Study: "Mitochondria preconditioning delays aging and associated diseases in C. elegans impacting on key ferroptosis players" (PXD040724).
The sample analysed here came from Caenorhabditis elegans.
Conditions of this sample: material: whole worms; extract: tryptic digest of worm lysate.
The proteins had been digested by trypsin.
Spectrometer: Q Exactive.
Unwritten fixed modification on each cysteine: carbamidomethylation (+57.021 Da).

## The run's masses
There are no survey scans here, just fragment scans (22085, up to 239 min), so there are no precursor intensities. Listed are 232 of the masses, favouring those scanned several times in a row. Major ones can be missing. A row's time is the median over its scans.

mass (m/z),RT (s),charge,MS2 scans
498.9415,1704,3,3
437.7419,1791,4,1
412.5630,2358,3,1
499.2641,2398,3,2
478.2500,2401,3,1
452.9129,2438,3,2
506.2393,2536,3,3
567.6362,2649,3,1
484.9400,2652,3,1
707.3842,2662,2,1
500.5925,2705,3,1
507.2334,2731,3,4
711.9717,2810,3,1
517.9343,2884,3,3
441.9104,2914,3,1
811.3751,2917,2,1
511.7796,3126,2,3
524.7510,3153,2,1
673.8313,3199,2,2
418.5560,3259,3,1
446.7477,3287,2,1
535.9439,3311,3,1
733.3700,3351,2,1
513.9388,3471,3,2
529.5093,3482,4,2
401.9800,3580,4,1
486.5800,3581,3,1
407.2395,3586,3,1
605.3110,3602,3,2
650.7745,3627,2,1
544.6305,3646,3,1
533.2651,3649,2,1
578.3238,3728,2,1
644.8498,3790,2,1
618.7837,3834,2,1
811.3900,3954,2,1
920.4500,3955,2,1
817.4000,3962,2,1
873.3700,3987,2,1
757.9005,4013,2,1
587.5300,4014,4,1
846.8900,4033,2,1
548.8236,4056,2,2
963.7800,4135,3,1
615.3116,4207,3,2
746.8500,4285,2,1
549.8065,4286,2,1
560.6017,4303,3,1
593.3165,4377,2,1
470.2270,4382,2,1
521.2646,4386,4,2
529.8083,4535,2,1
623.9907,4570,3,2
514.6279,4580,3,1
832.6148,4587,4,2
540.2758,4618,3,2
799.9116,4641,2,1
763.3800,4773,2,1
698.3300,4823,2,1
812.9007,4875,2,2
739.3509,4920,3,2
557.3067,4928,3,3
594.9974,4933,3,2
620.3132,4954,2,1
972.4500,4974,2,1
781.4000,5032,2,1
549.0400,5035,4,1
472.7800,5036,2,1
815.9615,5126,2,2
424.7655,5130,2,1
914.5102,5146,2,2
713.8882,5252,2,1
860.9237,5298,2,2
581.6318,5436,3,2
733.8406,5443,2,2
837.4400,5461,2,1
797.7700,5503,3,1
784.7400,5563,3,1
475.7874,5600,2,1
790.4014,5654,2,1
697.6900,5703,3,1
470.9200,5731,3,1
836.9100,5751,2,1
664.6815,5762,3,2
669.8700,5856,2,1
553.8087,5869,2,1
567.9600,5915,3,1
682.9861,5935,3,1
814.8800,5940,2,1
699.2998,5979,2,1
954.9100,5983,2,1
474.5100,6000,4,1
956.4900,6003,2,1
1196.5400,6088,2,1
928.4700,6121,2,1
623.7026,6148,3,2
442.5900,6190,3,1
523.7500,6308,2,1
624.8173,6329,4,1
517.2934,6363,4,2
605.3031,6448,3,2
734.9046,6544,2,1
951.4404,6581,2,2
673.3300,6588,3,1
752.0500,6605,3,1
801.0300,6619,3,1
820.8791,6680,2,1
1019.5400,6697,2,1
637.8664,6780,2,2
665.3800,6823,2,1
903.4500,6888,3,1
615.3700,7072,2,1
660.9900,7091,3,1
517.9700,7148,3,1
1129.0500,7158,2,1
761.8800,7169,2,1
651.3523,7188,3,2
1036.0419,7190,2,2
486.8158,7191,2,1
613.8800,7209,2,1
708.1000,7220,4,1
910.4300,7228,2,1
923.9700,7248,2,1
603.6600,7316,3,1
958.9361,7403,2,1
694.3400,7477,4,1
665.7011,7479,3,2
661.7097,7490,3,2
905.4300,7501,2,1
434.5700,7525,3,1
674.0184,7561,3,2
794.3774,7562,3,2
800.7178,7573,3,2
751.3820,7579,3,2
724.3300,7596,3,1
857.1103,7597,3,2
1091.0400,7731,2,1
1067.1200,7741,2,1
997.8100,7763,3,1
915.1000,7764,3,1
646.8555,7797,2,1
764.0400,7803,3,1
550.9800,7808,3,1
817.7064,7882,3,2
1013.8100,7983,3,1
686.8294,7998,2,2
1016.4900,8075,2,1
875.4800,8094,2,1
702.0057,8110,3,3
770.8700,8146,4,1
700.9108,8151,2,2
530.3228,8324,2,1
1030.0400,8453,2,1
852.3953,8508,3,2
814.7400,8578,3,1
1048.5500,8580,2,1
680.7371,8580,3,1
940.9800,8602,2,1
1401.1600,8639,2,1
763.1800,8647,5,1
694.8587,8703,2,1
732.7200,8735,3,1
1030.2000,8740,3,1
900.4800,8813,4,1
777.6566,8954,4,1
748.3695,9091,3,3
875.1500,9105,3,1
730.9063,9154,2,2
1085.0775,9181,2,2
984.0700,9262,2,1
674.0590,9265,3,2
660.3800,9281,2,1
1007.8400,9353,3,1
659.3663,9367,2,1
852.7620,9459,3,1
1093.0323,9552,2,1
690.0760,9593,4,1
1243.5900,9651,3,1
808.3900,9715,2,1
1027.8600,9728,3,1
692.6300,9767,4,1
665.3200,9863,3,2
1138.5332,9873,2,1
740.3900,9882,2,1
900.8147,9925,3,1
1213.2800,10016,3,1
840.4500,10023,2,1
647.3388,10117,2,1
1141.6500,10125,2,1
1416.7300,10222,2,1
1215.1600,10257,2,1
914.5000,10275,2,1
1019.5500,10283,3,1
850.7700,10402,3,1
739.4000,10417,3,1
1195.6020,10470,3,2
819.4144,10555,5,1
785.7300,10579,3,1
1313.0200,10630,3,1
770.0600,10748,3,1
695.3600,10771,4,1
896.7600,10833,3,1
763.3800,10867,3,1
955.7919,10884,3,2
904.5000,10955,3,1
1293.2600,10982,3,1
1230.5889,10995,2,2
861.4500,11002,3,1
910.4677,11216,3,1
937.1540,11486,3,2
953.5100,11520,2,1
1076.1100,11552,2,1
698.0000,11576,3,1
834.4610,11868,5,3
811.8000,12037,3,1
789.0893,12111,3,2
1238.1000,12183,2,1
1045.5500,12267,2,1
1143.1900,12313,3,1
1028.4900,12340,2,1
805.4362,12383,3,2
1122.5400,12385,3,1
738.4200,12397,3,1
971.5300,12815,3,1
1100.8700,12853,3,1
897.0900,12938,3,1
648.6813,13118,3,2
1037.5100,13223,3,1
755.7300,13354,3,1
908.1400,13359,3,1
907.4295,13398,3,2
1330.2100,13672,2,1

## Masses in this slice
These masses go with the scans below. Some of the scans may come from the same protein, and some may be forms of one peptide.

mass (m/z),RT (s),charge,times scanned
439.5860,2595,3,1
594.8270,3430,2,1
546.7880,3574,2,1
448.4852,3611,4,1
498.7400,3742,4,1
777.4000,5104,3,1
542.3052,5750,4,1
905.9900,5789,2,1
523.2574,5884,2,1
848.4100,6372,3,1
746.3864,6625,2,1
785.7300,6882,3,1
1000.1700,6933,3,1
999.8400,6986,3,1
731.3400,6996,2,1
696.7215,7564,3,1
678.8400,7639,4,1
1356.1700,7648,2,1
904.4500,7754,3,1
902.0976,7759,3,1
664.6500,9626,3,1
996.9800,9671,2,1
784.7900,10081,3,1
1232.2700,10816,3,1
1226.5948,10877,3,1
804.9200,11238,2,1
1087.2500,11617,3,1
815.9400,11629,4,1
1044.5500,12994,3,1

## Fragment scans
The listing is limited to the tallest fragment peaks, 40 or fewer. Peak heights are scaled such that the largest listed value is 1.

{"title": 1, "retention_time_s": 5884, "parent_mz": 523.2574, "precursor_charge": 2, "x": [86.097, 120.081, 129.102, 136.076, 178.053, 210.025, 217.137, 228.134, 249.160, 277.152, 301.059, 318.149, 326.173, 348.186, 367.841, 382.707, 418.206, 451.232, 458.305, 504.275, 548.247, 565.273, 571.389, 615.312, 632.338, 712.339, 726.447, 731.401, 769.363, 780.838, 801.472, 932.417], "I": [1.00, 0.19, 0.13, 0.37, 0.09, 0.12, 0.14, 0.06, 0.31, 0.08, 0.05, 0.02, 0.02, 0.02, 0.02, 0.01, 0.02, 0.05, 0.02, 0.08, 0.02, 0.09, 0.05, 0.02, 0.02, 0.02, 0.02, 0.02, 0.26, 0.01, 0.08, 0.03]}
Annotation: y4 = 418.206, y5 = 565.273, y6 = 712.339, y7 = 769.363, y8 = 932.417, b2 = 277.152, y5-NH3 = 548.247, a2 = 249.160, imm L/I = 86.097, imm F = 120.081, imm Y = 136.076
Call: LYGFFEGGR (99%)
Likely interfering peptide: VKNLASLIVQGVSNK/3 at m/z 523.98, with y3 = 348.186, y5 = 504.275, y6 = 632.338, b7 = 726.447, y7 = 731.401

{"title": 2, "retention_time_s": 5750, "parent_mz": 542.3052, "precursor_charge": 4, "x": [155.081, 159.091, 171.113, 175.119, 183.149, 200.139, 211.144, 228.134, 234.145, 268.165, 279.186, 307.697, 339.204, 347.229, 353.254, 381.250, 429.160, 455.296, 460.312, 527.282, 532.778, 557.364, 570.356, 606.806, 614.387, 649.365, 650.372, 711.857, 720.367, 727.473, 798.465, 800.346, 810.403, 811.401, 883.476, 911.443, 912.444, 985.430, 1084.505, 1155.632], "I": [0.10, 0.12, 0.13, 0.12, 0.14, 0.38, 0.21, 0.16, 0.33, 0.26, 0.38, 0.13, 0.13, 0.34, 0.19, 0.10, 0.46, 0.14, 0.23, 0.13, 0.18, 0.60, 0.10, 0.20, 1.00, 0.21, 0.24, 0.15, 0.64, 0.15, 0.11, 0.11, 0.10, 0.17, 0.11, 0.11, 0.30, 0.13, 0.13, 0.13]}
Annotation: y2 = 234.145, y3 = 347.229, y4 = 460.312, y5 = 557.364, y5²⁺ = 279.186, y6 = 614.387, y6²⁺ = 307.697, y7 = 727.473, y11 = 1155.632, b2 = 228.134, b4 = 455.296, b8 = 883.476, b13²⁺ = 720.367, b3-NH3 = 339.204, b13-NH3²⁺ = 711.857, a2 = 200.139, int GP = 155.081, int IG = 171.113, int PL-CO = 183.149, int PL = 211.144, int IGP = 268.165, int IGPL = 381.250, int PDTD = 429.160, imm W = 159.091
Call: NLKVNAGWKPDTDIGPLISK (99%)

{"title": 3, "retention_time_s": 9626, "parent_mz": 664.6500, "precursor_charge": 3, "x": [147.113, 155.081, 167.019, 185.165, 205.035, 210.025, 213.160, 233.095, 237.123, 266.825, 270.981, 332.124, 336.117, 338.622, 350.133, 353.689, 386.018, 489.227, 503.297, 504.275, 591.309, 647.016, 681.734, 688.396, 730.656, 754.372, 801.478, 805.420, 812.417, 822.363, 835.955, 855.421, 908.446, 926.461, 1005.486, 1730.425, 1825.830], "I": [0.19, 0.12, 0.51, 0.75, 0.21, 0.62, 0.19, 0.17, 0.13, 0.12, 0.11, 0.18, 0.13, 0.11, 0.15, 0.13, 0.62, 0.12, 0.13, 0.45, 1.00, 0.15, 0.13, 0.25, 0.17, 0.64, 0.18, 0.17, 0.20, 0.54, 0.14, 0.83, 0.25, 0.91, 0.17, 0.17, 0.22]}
Annotation: y4 = 504.275, y5 = 591.309, y6 = 754.372, y7 = 855.421, y8 = 926.461, b2 = 213.160, b7 = 822.363, y8-H2O = 908.446, a2 = 185.165, int MEA = 332.124, int AYD = 350.133
Call: LVMEAYDMIATYSSLER (90%)

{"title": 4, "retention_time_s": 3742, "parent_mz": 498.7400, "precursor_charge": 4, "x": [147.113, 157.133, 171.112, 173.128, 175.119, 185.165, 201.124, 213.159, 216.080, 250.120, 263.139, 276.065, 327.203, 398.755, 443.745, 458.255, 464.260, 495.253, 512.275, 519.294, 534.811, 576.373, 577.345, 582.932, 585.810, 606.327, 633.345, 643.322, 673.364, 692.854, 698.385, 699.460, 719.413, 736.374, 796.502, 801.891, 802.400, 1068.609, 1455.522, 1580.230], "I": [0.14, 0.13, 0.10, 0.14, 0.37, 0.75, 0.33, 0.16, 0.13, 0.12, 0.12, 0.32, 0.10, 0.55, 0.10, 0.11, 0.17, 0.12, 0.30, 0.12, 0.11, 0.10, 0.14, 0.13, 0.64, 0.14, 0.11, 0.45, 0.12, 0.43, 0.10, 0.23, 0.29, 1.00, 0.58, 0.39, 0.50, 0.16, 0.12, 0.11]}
Annotation: y1 = 175.119, y6 = 673.364, y8²⁺ = 443.745, y9²⁺ = 512.275, y10²⁺ = 585.810, y11²⁺ = 643.322, y12²⁺ = 692.854, y13²⁺ = 736.374, y14²⁺ = 801.891, a2 = 201.124, int DC = 276.065, y14²⁺+i = 802.400
Call: IDCMSVDFHGRPSSLNR isolated at M+1 (99%)

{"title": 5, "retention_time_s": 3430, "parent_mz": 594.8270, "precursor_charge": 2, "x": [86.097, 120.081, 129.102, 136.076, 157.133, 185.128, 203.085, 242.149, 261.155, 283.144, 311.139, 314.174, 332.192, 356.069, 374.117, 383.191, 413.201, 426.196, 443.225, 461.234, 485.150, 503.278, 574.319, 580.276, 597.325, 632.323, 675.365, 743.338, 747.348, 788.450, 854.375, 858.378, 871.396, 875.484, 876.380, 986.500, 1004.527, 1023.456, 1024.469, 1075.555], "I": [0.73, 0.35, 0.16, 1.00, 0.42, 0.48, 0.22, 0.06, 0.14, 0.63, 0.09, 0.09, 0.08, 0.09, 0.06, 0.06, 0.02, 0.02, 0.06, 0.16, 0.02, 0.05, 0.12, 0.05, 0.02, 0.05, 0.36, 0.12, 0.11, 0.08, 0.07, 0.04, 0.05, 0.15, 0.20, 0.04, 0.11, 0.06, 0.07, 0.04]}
Annotation: y3 = 332.192, y4 = 461.234, y5 = 574.319, y6 = 675.365, y7 = 788.450, y8 = 875.484, y9 = 1004.527, y10 = 1075.555, b2 = 185.128, b3 = 314.174, y1-H2O = 129.102, y4-H2O = 443.225, b4-H2O = 383.191, b6-H2O = 597.325, a2 = 157.133, imm L/I = 86.097
Call: LAESITIEQGK (99%)
Likely interfering peptide: YFEDEELNK/2 at m/z 593.77, with y2 = 261.155, b2 = 311.139, y4 = 503.278, y5 = 632.323, y6 = 747.348, y8 = 1023.456

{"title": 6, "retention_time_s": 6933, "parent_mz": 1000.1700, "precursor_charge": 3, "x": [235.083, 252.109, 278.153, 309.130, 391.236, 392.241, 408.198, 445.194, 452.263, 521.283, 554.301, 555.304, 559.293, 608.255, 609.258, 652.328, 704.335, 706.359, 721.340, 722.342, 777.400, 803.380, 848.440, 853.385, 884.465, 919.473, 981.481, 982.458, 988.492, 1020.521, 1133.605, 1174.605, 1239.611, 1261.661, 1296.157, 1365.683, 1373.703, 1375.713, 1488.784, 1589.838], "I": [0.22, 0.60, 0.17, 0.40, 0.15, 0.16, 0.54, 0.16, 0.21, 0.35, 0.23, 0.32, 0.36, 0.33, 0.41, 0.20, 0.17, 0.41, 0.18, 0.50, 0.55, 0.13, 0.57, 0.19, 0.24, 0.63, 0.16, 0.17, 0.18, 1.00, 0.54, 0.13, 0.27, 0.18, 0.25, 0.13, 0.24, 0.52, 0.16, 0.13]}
Annotation: y6 = 559.293, y7 = 706.359, y8 = 777.400, y9 = 848.440, y10 = 919.473, y11 = 1020.521, y12 = 1133.605, y13 = 1261.661, y14 = 1375.713, y15 = 1488.784, y16 = 1589.838, y24²⁺ = 1239.611, y25²⁺ = 1296.157, b2 = 252.109, b3 = 309.130, b4 = 408.198, b5 = 521.283, b6 = 652.328, y27-NH3²⁺ = 1365.683, b2-NH3 = 235.083, b15-H2O²⁺ = 803.380, b18-NH3²⁺ = 981.481
Call: NHGVIMADAN(deam)KEQTLNQLTAAAFGAAGQR (40%) / NHGVIMADANKEQTLNQLTAAAFGAAGQR isolated at M+1 (35%) / NHGVIMADANKEQ(deam)TLNQLTAAAFGAAGQR (20%)

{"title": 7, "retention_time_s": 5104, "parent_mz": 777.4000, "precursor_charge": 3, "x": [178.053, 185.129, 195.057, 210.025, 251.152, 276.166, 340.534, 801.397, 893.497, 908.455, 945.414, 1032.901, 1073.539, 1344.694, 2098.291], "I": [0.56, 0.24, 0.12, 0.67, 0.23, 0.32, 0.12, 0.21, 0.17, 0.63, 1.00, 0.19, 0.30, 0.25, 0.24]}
Annotation: y9 = 945.414, y13 = 1344.694, y15²⁺ = 801.397, y17²⁺ = 908.455, b2 = 185.129
Call: LAESITIEQGKTLPDAEGDVSR isolated at M+1 (60%) / other (40%)

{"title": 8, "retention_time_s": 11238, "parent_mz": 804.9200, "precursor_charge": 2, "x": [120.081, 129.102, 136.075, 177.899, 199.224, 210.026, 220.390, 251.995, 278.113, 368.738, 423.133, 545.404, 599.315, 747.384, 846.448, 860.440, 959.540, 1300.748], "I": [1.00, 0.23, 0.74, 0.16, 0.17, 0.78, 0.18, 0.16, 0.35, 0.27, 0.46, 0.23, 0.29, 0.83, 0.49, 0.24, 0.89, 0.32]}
Annotation: y6 = 747.384, y7 = 846.448, y8 = 959.540, y11 = 1300.748, b3 = 423.133, imm F = 120.081
Call: FCDLLLVLLCEGR isolated at M+1 (90%)

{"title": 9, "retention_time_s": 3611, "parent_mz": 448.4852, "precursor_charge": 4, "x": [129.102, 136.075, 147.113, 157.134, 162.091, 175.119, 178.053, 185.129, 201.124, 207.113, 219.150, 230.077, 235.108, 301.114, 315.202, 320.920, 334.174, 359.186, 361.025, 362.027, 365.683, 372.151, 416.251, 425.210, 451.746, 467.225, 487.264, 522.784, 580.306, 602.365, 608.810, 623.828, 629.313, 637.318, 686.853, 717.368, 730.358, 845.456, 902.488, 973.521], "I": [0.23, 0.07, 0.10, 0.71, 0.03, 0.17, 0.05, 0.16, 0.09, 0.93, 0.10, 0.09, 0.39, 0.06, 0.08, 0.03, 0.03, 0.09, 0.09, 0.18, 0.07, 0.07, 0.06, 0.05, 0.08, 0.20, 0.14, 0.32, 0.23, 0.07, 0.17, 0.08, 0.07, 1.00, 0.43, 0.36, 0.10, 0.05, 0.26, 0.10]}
Annotation: y1 = 175.119, y3 = 467.225, y4 = 580.306, y5 = 717.368, y5²⁺ = 359.186, y6 = 845.456, y7 = 902.488, y7²⁺ = 451.746, y8 = 973.521, y8²⁺ = 487.264, y9²⁺ = 522.784, y11²⁺ = 608.810, y12²⁺ = 637.318, y12³⁺ = 425.210, y13²⁺ = 686.853, b2 = 185.129, a2 = 157.134, int IS = 201.124, int SF-CO = 207.113, int GGD = 230.077, int SF = 235.108, int GGDA = 301.114, int SFV = 334.174, imm Y = 136.075
Call: AISFVGGDAAGKHIYER (99%)

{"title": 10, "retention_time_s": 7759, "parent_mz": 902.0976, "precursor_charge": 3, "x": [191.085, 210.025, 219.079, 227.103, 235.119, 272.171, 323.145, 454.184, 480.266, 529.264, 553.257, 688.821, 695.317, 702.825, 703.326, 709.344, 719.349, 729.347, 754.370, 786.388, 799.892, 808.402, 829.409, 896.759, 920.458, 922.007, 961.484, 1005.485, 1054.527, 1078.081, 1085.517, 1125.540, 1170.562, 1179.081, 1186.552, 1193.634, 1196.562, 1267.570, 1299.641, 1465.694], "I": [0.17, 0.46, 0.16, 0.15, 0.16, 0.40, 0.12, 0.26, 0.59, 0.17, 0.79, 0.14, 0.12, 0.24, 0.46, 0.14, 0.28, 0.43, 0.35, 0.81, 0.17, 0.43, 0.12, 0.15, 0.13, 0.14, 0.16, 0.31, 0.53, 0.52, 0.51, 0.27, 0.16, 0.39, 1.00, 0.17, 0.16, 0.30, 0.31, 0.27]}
Annotation: nothing assigned
Call: no reliable match

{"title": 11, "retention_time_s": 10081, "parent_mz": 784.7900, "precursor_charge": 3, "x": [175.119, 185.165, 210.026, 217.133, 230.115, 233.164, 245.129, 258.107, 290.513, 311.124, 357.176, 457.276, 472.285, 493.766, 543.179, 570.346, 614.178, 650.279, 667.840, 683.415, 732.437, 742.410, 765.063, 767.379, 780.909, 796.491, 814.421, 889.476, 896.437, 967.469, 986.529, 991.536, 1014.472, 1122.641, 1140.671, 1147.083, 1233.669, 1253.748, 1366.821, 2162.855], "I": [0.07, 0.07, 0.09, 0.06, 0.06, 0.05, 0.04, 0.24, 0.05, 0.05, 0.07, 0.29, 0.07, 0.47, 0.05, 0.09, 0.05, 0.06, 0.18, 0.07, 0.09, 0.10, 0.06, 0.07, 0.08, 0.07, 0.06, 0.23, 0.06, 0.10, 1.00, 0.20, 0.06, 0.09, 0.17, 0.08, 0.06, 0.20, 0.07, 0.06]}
Annotation: y5 = 457.276, y8 = 742.410, y9 = 889.476, y10 = 986.529, y10²⁺ = 493.766, b7 = 683.415, b8 = 796.491, b12 = 1140.671, b13 = 1253.748, b14 = 1366.821, b15²⁺ = 732.437, b12-H2O = 1122.641, int PF-CO = 217.133, int PF = 245.129
Call: GKEGVVIISLGSIIPFGDLPAAAK (90%)

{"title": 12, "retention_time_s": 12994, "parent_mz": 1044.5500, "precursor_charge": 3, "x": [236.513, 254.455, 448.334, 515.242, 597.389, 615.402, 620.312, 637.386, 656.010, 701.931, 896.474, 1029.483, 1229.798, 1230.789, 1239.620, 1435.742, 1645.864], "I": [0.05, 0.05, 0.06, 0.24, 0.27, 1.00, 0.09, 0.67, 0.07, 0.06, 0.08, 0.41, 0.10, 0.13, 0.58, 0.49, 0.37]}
Annotation: y9 = 1029.483, y9²⁺ = 515.242, y11 = 1239.620, y11²⁺ = 620.312, y13 = 1435.742, y15 = 1645.864
Call: FTNEVDVGQIGINVPIPVPLPMFSFTGSR (60%) / other (40%)

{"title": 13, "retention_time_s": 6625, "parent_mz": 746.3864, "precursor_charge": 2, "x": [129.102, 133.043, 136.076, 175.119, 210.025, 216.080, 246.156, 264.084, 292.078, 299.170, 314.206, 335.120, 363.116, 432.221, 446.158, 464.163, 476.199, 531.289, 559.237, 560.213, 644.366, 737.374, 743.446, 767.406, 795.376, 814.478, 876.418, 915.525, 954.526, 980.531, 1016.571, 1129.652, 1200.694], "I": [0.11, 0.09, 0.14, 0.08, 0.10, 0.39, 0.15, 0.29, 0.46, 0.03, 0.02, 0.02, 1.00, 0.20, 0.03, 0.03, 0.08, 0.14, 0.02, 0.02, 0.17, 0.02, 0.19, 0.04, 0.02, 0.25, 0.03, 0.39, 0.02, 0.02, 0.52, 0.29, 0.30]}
Annotation: y1 = 175.119, y2 = 246.156, y4 = 432.221, y5 = 531.289, y6 = 644.366, y7 = 743.446, y8 = 814.478, y9 = 915.525, y10 = 1016.571, y11 = 1129.652, y12 = 1200.694, b2 = 292.078, b3 = 363.116, b4 = 476.199, b5-H2O = 559.237, a1 = 133.043, a2 = 264.084, a3 = 335.120, precursor-H2O²⁺ = 737.374
Call: CMALTTAVLVGEAR (99%)

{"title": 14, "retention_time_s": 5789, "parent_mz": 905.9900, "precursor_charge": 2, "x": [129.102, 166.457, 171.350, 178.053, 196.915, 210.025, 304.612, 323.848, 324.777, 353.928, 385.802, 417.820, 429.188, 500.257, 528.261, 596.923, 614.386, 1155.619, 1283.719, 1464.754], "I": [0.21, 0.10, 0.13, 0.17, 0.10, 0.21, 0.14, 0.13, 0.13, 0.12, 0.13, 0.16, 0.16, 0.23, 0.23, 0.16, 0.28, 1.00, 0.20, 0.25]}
Against scan 2, this peptide measures about 355.23 Da lighter. The peaks in common include scan 2's y6 and y11. Moved by the same mass: that scan's b8 to 528.261 (b5 here).
Annotation: y6 = 614.386, y11 = 1155.619, y12 = 1283.719, b5 = 528.261, b14 = 1464.754, y1-H2O = 129.102, int NAGW = 429.188
Call: VNAGWKPDTDIGPLISK (90%)

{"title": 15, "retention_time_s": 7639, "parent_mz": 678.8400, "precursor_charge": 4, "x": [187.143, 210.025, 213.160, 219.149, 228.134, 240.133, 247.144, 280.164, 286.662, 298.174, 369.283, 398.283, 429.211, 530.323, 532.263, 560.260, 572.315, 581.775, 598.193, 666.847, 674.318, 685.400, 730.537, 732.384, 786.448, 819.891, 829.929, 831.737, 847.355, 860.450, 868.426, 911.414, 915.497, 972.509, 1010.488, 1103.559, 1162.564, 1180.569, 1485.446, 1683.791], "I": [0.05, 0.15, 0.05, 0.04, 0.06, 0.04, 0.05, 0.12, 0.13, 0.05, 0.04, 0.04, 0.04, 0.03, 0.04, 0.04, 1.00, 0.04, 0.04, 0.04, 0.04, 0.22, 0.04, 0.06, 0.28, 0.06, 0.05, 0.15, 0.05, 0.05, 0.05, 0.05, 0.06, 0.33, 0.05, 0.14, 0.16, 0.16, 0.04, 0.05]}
Annotation: y5 = 572.315, y5²⁺ = 286.662, y6 = 685.400, y7 = 786.448, y8 = 915.497, y9 = 972.509, y10 = 1103.559, b11 = 1180.569, b11-H2O = 1162.564, int QV = 228.134, int PSL-H2O = 280.164, int PSL = 298.174, int PSLMM = 560.260
Call: GLQVVEHACSVPSLMMGETLPNVSR isolated at M+1 (90%)

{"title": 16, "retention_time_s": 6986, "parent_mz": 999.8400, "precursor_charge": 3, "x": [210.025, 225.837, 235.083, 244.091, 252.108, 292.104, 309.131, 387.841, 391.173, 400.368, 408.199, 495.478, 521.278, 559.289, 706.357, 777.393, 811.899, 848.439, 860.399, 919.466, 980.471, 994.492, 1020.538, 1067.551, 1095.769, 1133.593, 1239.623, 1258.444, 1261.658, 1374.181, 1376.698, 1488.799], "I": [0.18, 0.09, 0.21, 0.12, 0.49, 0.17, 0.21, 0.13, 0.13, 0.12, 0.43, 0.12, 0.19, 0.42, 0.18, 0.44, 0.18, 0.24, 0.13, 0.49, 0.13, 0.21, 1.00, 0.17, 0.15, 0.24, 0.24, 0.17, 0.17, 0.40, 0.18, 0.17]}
Annotation: y6 = 559.289, y7 = 706.357, y8 = 777.393, y9 = 848.439, y10 = 919.466, y11 = 1020.538, y12 = 1133.593, y13 = 1261.658, y15 = 1488.799, b2 = 252.108, b3 = 309.131, b4 = 408.199, b5 = 521.278, b15²⁺ = 811.899, b2-NH3 = 235.083, b3-NH3 = 292.104, b4-NH3 = 391.173, b16-NH3²⁺ = 860.399, b18-H2O²⁺ = 980.471, b24-H2O²⁺ = 1239.623
Call: NHGVIMADANKEQTLNQLTAAAFGAAGQR (99%)

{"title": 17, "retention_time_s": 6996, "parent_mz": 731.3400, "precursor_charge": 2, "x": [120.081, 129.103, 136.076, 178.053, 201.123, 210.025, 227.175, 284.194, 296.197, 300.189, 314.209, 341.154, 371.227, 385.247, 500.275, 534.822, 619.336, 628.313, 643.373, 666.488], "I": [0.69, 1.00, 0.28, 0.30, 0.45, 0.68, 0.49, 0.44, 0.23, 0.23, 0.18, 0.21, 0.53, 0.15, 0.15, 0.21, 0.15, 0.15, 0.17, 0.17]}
Annotation: b2 = 227.175, b3 = 314.209, b4 = 371.227, b5 = 500.275, b3-H2O = 296.197
Call: LLSGEQCPEWSR (90%)

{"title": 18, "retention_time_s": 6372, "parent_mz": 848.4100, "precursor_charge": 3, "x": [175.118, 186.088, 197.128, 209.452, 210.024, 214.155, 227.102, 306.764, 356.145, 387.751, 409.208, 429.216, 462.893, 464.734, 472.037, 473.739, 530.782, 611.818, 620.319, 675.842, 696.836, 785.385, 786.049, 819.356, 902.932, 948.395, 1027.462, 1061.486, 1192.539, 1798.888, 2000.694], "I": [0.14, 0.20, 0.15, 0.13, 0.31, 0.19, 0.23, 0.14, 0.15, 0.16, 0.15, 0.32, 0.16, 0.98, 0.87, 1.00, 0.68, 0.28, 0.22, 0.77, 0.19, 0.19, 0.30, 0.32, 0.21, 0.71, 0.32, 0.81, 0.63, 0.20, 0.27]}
Annotation: y1 = 175.118, y7 = 819.356, y8 = 948.395, y9 = 1061.486, y10 = 1192.539, b9²⁺ = 473.739, b11²⁺ = 611.818, b12²⁺ = 675.842, b8-H2O²⁺ = 429.216, b9-H2O²⁺ = 464.734, int QG = 186.088
Call: HEVTAHVTALYQMLENDEQGTR isolated at M+1 (90%)

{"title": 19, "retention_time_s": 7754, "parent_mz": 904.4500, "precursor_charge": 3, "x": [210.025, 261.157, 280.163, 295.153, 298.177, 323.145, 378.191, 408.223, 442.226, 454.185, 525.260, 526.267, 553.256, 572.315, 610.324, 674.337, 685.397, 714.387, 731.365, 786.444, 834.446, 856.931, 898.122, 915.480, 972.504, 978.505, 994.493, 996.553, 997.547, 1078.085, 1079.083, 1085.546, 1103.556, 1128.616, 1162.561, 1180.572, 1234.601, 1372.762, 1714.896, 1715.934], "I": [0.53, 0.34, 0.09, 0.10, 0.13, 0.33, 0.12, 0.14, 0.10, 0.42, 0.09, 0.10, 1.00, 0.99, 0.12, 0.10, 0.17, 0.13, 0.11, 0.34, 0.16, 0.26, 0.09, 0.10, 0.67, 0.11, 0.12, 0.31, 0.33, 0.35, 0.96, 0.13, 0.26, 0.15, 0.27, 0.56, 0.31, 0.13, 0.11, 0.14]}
Annotation: y5 = 572.315, y6 = 685.397, y7 = 786.444, y8 = 915.480, y9 = 972.504, y10 = 1103.556, y11 = 1234.601, y12²⁺ = 674.337, b8 = 834.446, b9 = 994.493, b11 = 1180.572, y10-H2O = 1085.546, b11-H2O = 1162.561, int PSL-H2O = 280.163, int PSL = 298.177
Call: GLQVVEHACSVPSLMMGETLPNVSR (90%)
Likely interfering peptide: GAGHMVPTDKPAVAEHIIQSFLFNK/3 at m/z 903.14, with y2 = 261.157, b4 = 323.145, y3 = 408.223, b5 = 454.185, b6 = 553.256, y8 = 996.553

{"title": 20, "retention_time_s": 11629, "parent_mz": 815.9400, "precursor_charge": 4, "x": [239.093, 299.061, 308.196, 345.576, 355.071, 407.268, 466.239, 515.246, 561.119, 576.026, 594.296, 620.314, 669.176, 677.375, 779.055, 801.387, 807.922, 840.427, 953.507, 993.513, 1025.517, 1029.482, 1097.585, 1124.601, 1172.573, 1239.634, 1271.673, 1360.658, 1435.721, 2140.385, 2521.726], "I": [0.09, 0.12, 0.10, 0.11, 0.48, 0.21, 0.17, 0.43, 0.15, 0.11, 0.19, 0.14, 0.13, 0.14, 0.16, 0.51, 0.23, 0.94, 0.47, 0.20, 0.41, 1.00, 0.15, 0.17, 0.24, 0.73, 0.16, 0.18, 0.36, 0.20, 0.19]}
Annotation: y7 = 801.387, y9 = 1029.482, y9²⁺ = 515.246, y11 = 1239.634, y13 = 1435.721, b5 = 620.314, b15²⁺ = 807.922, int PIP = 308.196, int VPIP = 407.268
Call: KFTNEVDVGQIGINVPIPVPLPMFSFTGSR isolated at M+1 (50%) / KFTN(deam)EVDVGQIGINVPIPVPLPMFSFTGSR (5%) / other (45%)
A deamidated peptide is hard to tell from a heavier isotope of the unmodified one.

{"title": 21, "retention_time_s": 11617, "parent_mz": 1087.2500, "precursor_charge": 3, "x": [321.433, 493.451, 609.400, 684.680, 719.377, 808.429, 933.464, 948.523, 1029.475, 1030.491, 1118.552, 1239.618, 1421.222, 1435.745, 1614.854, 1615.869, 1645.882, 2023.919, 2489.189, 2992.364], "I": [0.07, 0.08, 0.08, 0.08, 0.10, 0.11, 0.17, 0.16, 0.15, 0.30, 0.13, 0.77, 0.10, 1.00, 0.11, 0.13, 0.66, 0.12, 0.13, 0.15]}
Annotation: y9 = 1029.475, y11 = 1239.618, y13 = 1435.745, y15 = 1645.882, b6 = 719.377, b8 = 933.464, b10 = 1118.552, b15 = 1614.854, b15+i = 1615.869
Call: KFTNEVDVGQIGINVPIPVPLPMFSFTGSR (60%) / other (40%)

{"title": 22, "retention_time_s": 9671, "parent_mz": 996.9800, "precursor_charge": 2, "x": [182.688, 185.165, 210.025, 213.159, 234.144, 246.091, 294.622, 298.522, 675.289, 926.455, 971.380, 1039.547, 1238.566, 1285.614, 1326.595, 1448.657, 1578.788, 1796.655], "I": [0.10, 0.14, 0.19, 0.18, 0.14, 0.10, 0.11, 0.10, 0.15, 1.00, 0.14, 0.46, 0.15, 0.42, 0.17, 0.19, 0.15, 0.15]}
Annotation: y8 = 926.455, y9 = 1039.547, y11 = 1285.614, y12 = 1448.657, b2 = 213.159, b11 = 1238.566, a2 = 185.165
Call: LVMEAYDMIATYSSLER isolated at M+1 (90%)

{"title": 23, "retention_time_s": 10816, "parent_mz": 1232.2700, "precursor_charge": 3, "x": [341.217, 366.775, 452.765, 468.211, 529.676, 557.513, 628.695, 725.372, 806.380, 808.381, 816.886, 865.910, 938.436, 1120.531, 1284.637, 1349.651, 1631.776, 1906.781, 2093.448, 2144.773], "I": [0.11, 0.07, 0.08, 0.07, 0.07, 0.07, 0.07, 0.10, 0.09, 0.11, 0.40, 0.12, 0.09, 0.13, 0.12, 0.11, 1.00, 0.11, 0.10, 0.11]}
Annotation: y11 = 1120.531, y13 = 1349.651, y16 = 1631.776, y17²⁺ = 865.910, b7 = 806.380
Call: TTDFVELTNPATNEVIAM(ox)VPNATQAEMQAAVDSAK isolated at M+1 (50%) / other (50%)

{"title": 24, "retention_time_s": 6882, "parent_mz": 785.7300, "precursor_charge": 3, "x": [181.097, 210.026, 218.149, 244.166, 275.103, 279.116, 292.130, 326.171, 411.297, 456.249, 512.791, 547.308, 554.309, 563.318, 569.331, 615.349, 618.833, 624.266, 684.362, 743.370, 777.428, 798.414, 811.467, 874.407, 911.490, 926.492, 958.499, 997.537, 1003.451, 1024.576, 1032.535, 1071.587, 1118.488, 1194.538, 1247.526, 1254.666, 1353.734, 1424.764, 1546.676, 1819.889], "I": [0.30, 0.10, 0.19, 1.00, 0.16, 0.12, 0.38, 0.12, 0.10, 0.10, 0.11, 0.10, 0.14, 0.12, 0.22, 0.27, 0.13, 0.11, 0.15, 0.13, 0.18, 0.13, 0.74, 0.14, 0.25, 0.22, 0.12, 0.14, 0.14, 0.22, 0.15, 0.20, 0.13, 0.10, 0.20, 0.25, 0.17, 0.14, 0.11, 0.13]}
Annotation: y5 = 684.362, y6 = 798.414, y7 = 911.490, y7²⁺ = 456.249, y8 = 1024.576, y8²⁺ = 512.791
Call: TYGSFYQENIQLLNDFFKK (50%) / YQENAEALQHVLFNQPIDPK isolated at M+1 (10%) / other (40%)
More than one peptide fits the precursor and some of the fragments.
Likely interfering peptide: RIEGLDNLITEVAK/2 at m/z 785.94, with y2 = 218.149, y5 = 547.308, b11 = 1254.666, b12 = 1353.734, b13 = 1424.764

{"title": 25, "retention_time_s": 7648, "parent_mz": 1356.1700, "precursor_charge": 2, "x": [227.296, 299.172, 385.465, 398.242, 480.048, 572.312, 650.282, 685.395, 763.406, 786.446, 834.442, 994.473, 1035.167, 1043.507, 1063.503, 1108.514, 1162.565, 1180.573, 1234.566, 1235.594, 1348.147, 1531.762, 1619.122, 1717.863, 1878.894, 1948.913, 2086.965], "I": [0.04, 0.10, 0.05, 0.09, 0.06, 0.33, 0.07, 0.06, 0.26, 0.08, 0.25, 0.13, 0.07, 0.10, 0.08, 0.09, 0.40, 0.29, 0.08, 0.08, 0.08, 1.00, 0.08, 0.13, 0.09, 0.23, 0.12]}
The same neutral mass as scan 19, at another charge, but 2 min earlier. Shared peaks include that scan's b8, b9, b11, y5, y6 and y7.
Annotation: y5 = 572.312, y6 = 685.395, y7 = 786.446, y14 = 1531.762, y16 = 1717.863, y18 = 1948.913, y19²⁺ = 1043.507, b3 = 299.172, b4 = 398.242, b7 = 763.406, b8 = 834.442, b9 = 994.473, b11 = 1180.573, b10-H2O = 1063.503, b11-H2O = 1162.565
Call: GLQVVEHACSVPSLMMGETLPNVSR (90%)

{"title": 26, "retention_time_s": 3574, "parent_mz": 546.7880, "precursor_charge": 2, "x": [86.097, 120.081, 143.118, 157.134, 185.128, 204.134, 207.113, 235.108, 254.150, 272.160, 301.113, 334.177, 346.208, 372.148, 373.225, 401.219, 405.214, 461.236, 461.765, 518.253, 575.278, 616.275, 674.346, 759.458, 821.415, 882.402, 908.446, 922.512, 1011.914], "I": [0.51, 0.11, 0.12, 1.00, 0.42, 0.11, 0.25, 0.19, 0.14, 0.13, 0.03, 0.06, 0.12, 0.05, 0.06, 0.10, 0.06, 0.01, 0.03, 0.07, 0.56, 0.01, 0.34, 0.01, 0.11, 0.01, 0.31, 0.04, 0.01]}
Annotation: y2 = 204.134, y4 = 346.208, y5 = 461.236, y6 = 518.253, y7 = 575.278, y8 = 674.346, y9 = 821.415, y10 = 908.446, b2 = 185.128, b3 = 272.160, b3-H2O = 254.150, b4-H2O = 401.219, a2 = 157.134, int SF-CO = 207.113, int SF = 235.108, int GGDA = 301.113, int SFV = 334.177, imm L/I = 86.097, imm F = 120.081
Call: AISFVGGDAAGK (99%)

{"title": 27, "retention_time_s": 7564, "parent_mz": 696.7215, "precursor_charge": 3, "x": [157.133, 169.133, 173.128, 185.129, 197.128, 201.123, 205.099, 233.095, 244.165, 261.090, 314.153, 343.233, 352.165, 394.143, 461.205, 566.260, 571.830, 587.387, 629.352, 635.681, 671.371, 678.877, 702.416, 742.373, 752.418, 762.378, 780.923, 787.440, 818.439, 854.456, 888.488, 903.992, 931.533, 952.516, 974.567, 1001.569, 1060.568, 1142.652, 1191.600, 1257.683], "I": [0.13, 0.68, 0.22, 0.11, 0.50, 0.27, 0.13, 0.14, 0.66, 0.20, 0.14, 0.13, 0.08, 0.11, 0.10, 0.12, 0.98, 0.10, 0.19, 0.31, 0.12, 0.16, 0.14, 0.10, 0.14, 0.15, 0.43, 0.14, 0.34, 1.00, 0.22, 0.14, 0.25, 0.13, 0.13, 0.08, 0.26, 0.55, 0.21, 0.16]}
Annotation: y5 = 587.387, y6 = 702.416, y9 = 974.567, y11 = 1142.652, y11²⁺ = 571.830, y12 = 1257.683, y13²⁺ = 678.877, y14²⁺ = 752.418, y15²⁺ = 780.923, y16²⁺ = 854.456, y17²⁺ = 903.992, y18²⁺ = 952.516, b2 = 185.129, a2 = 157.133, int PV-CO = 169.133, int PV = 197.128, int FG = 205.099, int FGF = 352.165
Call: IAPVFGFVDPAGSKDVVITR (99%)

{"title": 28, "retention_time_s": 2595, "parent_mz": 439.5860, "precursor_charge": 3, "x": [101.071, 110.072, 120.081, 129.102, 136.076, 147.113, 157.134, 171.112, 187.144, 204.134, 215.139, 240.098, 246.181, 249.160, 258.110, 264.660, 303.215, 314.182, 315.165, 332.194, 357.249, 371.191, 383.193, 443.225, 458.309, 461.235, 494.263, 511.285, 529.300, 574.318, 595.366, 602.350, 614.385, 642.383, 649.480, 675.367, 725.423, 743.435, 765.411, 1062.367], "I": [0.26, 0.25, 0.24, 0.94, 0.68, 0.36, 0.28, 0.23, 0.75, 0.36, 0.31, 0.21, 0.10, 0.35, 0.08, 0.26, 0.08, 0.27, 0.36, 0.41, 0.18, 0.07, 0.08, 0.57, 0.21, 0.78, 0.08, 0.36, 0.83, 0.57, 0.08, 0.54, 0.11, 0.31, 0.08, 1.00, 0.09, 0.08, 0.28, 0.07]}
Compared with scan 5, the neutral mass is about 128.10 Da heavier. Shared peaks include that scan's y3, y4, y5 and y6.
Annotation: y1 = 147.113, y2 = 204.134, y3 = 332.194, y4 = 461.235, y5 = 574.318, y6 = 675.367, b5 = 529.300, b6 = 642.383, b7 = 743.435, y1-H2O = 129.102, y3-H2O = 314.182, y3-NH3 = 315.165, y4-H2O = 443.225, b5-H2O = 511.285, b7-H2O = 725.423, a6 = 614.385, int IT-CO = 187.144, int IT = 215.139, int EQ-H2O = 240.098, int EQ = 258.110, int IEQ = 371.191, imm Q = 101.071
Call: KLAESITIEQGK (99%)

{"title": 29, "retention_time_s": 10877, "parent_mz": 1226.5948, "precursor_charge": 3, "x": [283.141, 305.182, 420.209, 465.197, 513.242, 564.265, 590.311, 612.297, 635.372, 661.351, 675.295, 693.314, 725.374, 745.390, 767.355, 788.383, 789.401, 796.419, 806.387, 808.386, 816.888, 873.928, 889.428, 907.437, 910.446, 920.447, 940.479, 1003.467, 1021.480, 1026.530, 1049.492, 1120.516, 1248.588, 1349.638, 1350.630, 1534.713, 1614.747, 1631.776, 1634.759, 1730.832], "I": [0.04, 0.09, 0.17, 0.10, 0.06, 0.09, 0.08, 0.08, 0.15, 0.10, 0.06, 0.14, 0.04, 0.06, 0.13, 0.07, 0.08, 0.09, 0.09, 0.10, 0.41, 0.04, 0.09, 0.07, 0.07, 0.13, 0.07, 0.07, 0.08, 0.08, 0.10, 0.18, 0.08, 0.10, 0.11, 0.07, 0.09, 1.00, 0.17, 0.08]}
Annotation: y3 = 305.182, y4 = 420.209, y6 = 590.311, y7 = 661.351, y8 = 789.401, y9 = 920.447, y10 = 1049.492, y11 = 1120.516, y12 = 1248.588, y13 = 1349.638, y15 = 1534.713, y16 = 1631.776, y17 = 1730.832, b4 = 465.197, b5 = 564.265, b6 = 693.314, b7 = 806.387, b8 = 907.437, b9 = 1021.480, b6-H2O = 675.295, b7-H2O = 788.383, b8-H2O = 889.428, b9-H2O = 1003.467, b15-H2O = 1614.747, int NPA = 283.141, int PATNEV = 612.297
Call: TTDFVELTNPATNEVIAMVPNATQAEMQAAVDSAK (99%)

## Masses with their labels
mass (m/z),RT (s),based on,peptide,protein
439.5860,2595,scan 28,KLAESITIEQGK,alh-8
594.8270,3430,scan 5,LAESITIEQGK,alh-8
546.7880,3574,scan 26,AISFVGGDAAGK,alh-8
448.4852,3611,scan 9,AISFVGGDAAGKHIYER,alh-8
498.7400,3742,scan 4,IDCMSVDFHGRPSSLNR isolated at M+1,del-6
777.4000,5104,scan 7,LAESITIEQGKTLPDAEGDVSR isolated at M+1 (uncertain),"alh-8, if the peptide is right"
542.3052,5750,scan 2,NLKVNAGWKPDTDIGPLISK,alh-8
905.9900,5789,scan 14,VNAGWKPDTDIGPLISK,alh-8
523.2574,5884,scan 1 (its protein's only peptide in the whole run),LYGFFEGGR,ckb-2 (rests on one peptide)
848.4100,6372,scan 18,HEVTAHVTALYQMLENDEQGTR isolated at M+1,del-6
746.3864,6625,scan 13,CMALTTAVLVGEAR,alh-8
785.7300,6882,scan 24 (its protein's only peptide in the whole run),TYGSFYQENIQLLNDFFKK (only a guess),"gpn-1, if the peptide is right (rests on one peptide)"
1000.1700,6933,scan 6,NHGVIMADAN(deam)KEQTLNQLTAAAFGAAGQR (modification uncertain),alh-8
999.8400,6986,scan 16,NHGVIMADANKEQTLNQLTAAAFGAAGQR,alh-8
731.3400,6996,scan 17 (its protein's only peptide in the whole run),LLSGEQCPEWSR,hecd-1 (rests on one peptide)
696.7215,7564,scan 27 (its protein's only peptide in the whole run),IAPVFGFVDPAGSKDVVITR,ssp-9 (rests on one peptide)
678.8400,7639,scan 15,GLQVVEHACSVPSLMMGETLPNVSR isolated at M+1,alh-8
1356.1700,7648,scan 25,GLQVVEHACSVPSLMMGETLPNVSR,alh-8
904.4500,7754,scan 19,GLQVVEHACSVPSLMMGETLPNVSR,alh-8
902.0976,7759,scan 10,unknown,-
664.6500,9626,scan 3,LVMEAYDMIATYSSLER,del-6
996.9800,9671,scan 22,LVMEAYDMIATYSSLER isolated at M+1,del-6
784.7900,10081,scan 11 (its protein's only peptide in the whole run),GKEGVVIISLGSIIPFGDLPAAAK,ugt-49 (rests on one peptide)
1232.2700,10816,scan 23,TTDFVELTNPATNEVIAM(ox)VPNATQAEMQAAVDSAK isolated at M+1 (uncertain),"alh-8, if the peptide is right"
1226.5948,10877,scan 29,TTDFVELTNPATNEVIAMVPNATQAEMQAAVDSAK,alh-8
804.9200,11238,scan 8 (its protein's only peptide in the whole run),FCDLLLVLLCEGR isolated at M+1,hecd-1 (rests on one peptide)
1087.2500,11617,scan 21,KFTNEVDVGQIGINVPIPVPLPMFSFTGSR (uncertain),"alh-8, if the peptide is right"
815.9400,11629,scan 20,KFTNEVDVGQIGINVPIPVPLPMFSFTGSR isolated at M+1 (uncertain),"alh-8, if the peptide is right"
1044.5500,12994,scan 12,FTNEVDVGQIGINVPIPVPLPMFSFTGSR (uncertain),"alh-8, if the peptide is right"

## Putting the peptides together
- Scans 2, 5, 6, 9, 13, 14, 15, 16, 19, 25, 26, 28 and 29: 10 peptides of Probable methylmalonate-semialdehyde/malonate-semialdehyde dehydrogenase [acylating], mitochondrial (alh-8, P52713). These scans cover residues 43-77, 108-119, 131-155, 246-262, 278-320 and 332-351 of its 523 residues. Scans 7, 12, 20, 21 and 23 may belong here too.
- Scans 3, 4, 18 and 22: 3 peptides of Amiloride-sensitive sodium channel (del-6, Q8MPW0). These scans cover residues 139-155, 278-294 and 316-337 of its 577 residues.
- Scans 8 and 17: 2 peptides of E3 ubiquitin-protein ligase hecd-1 (hecd-1, V6CLA2). These scans cover residues 307-319 and 2527-2538 of its 2648 residues.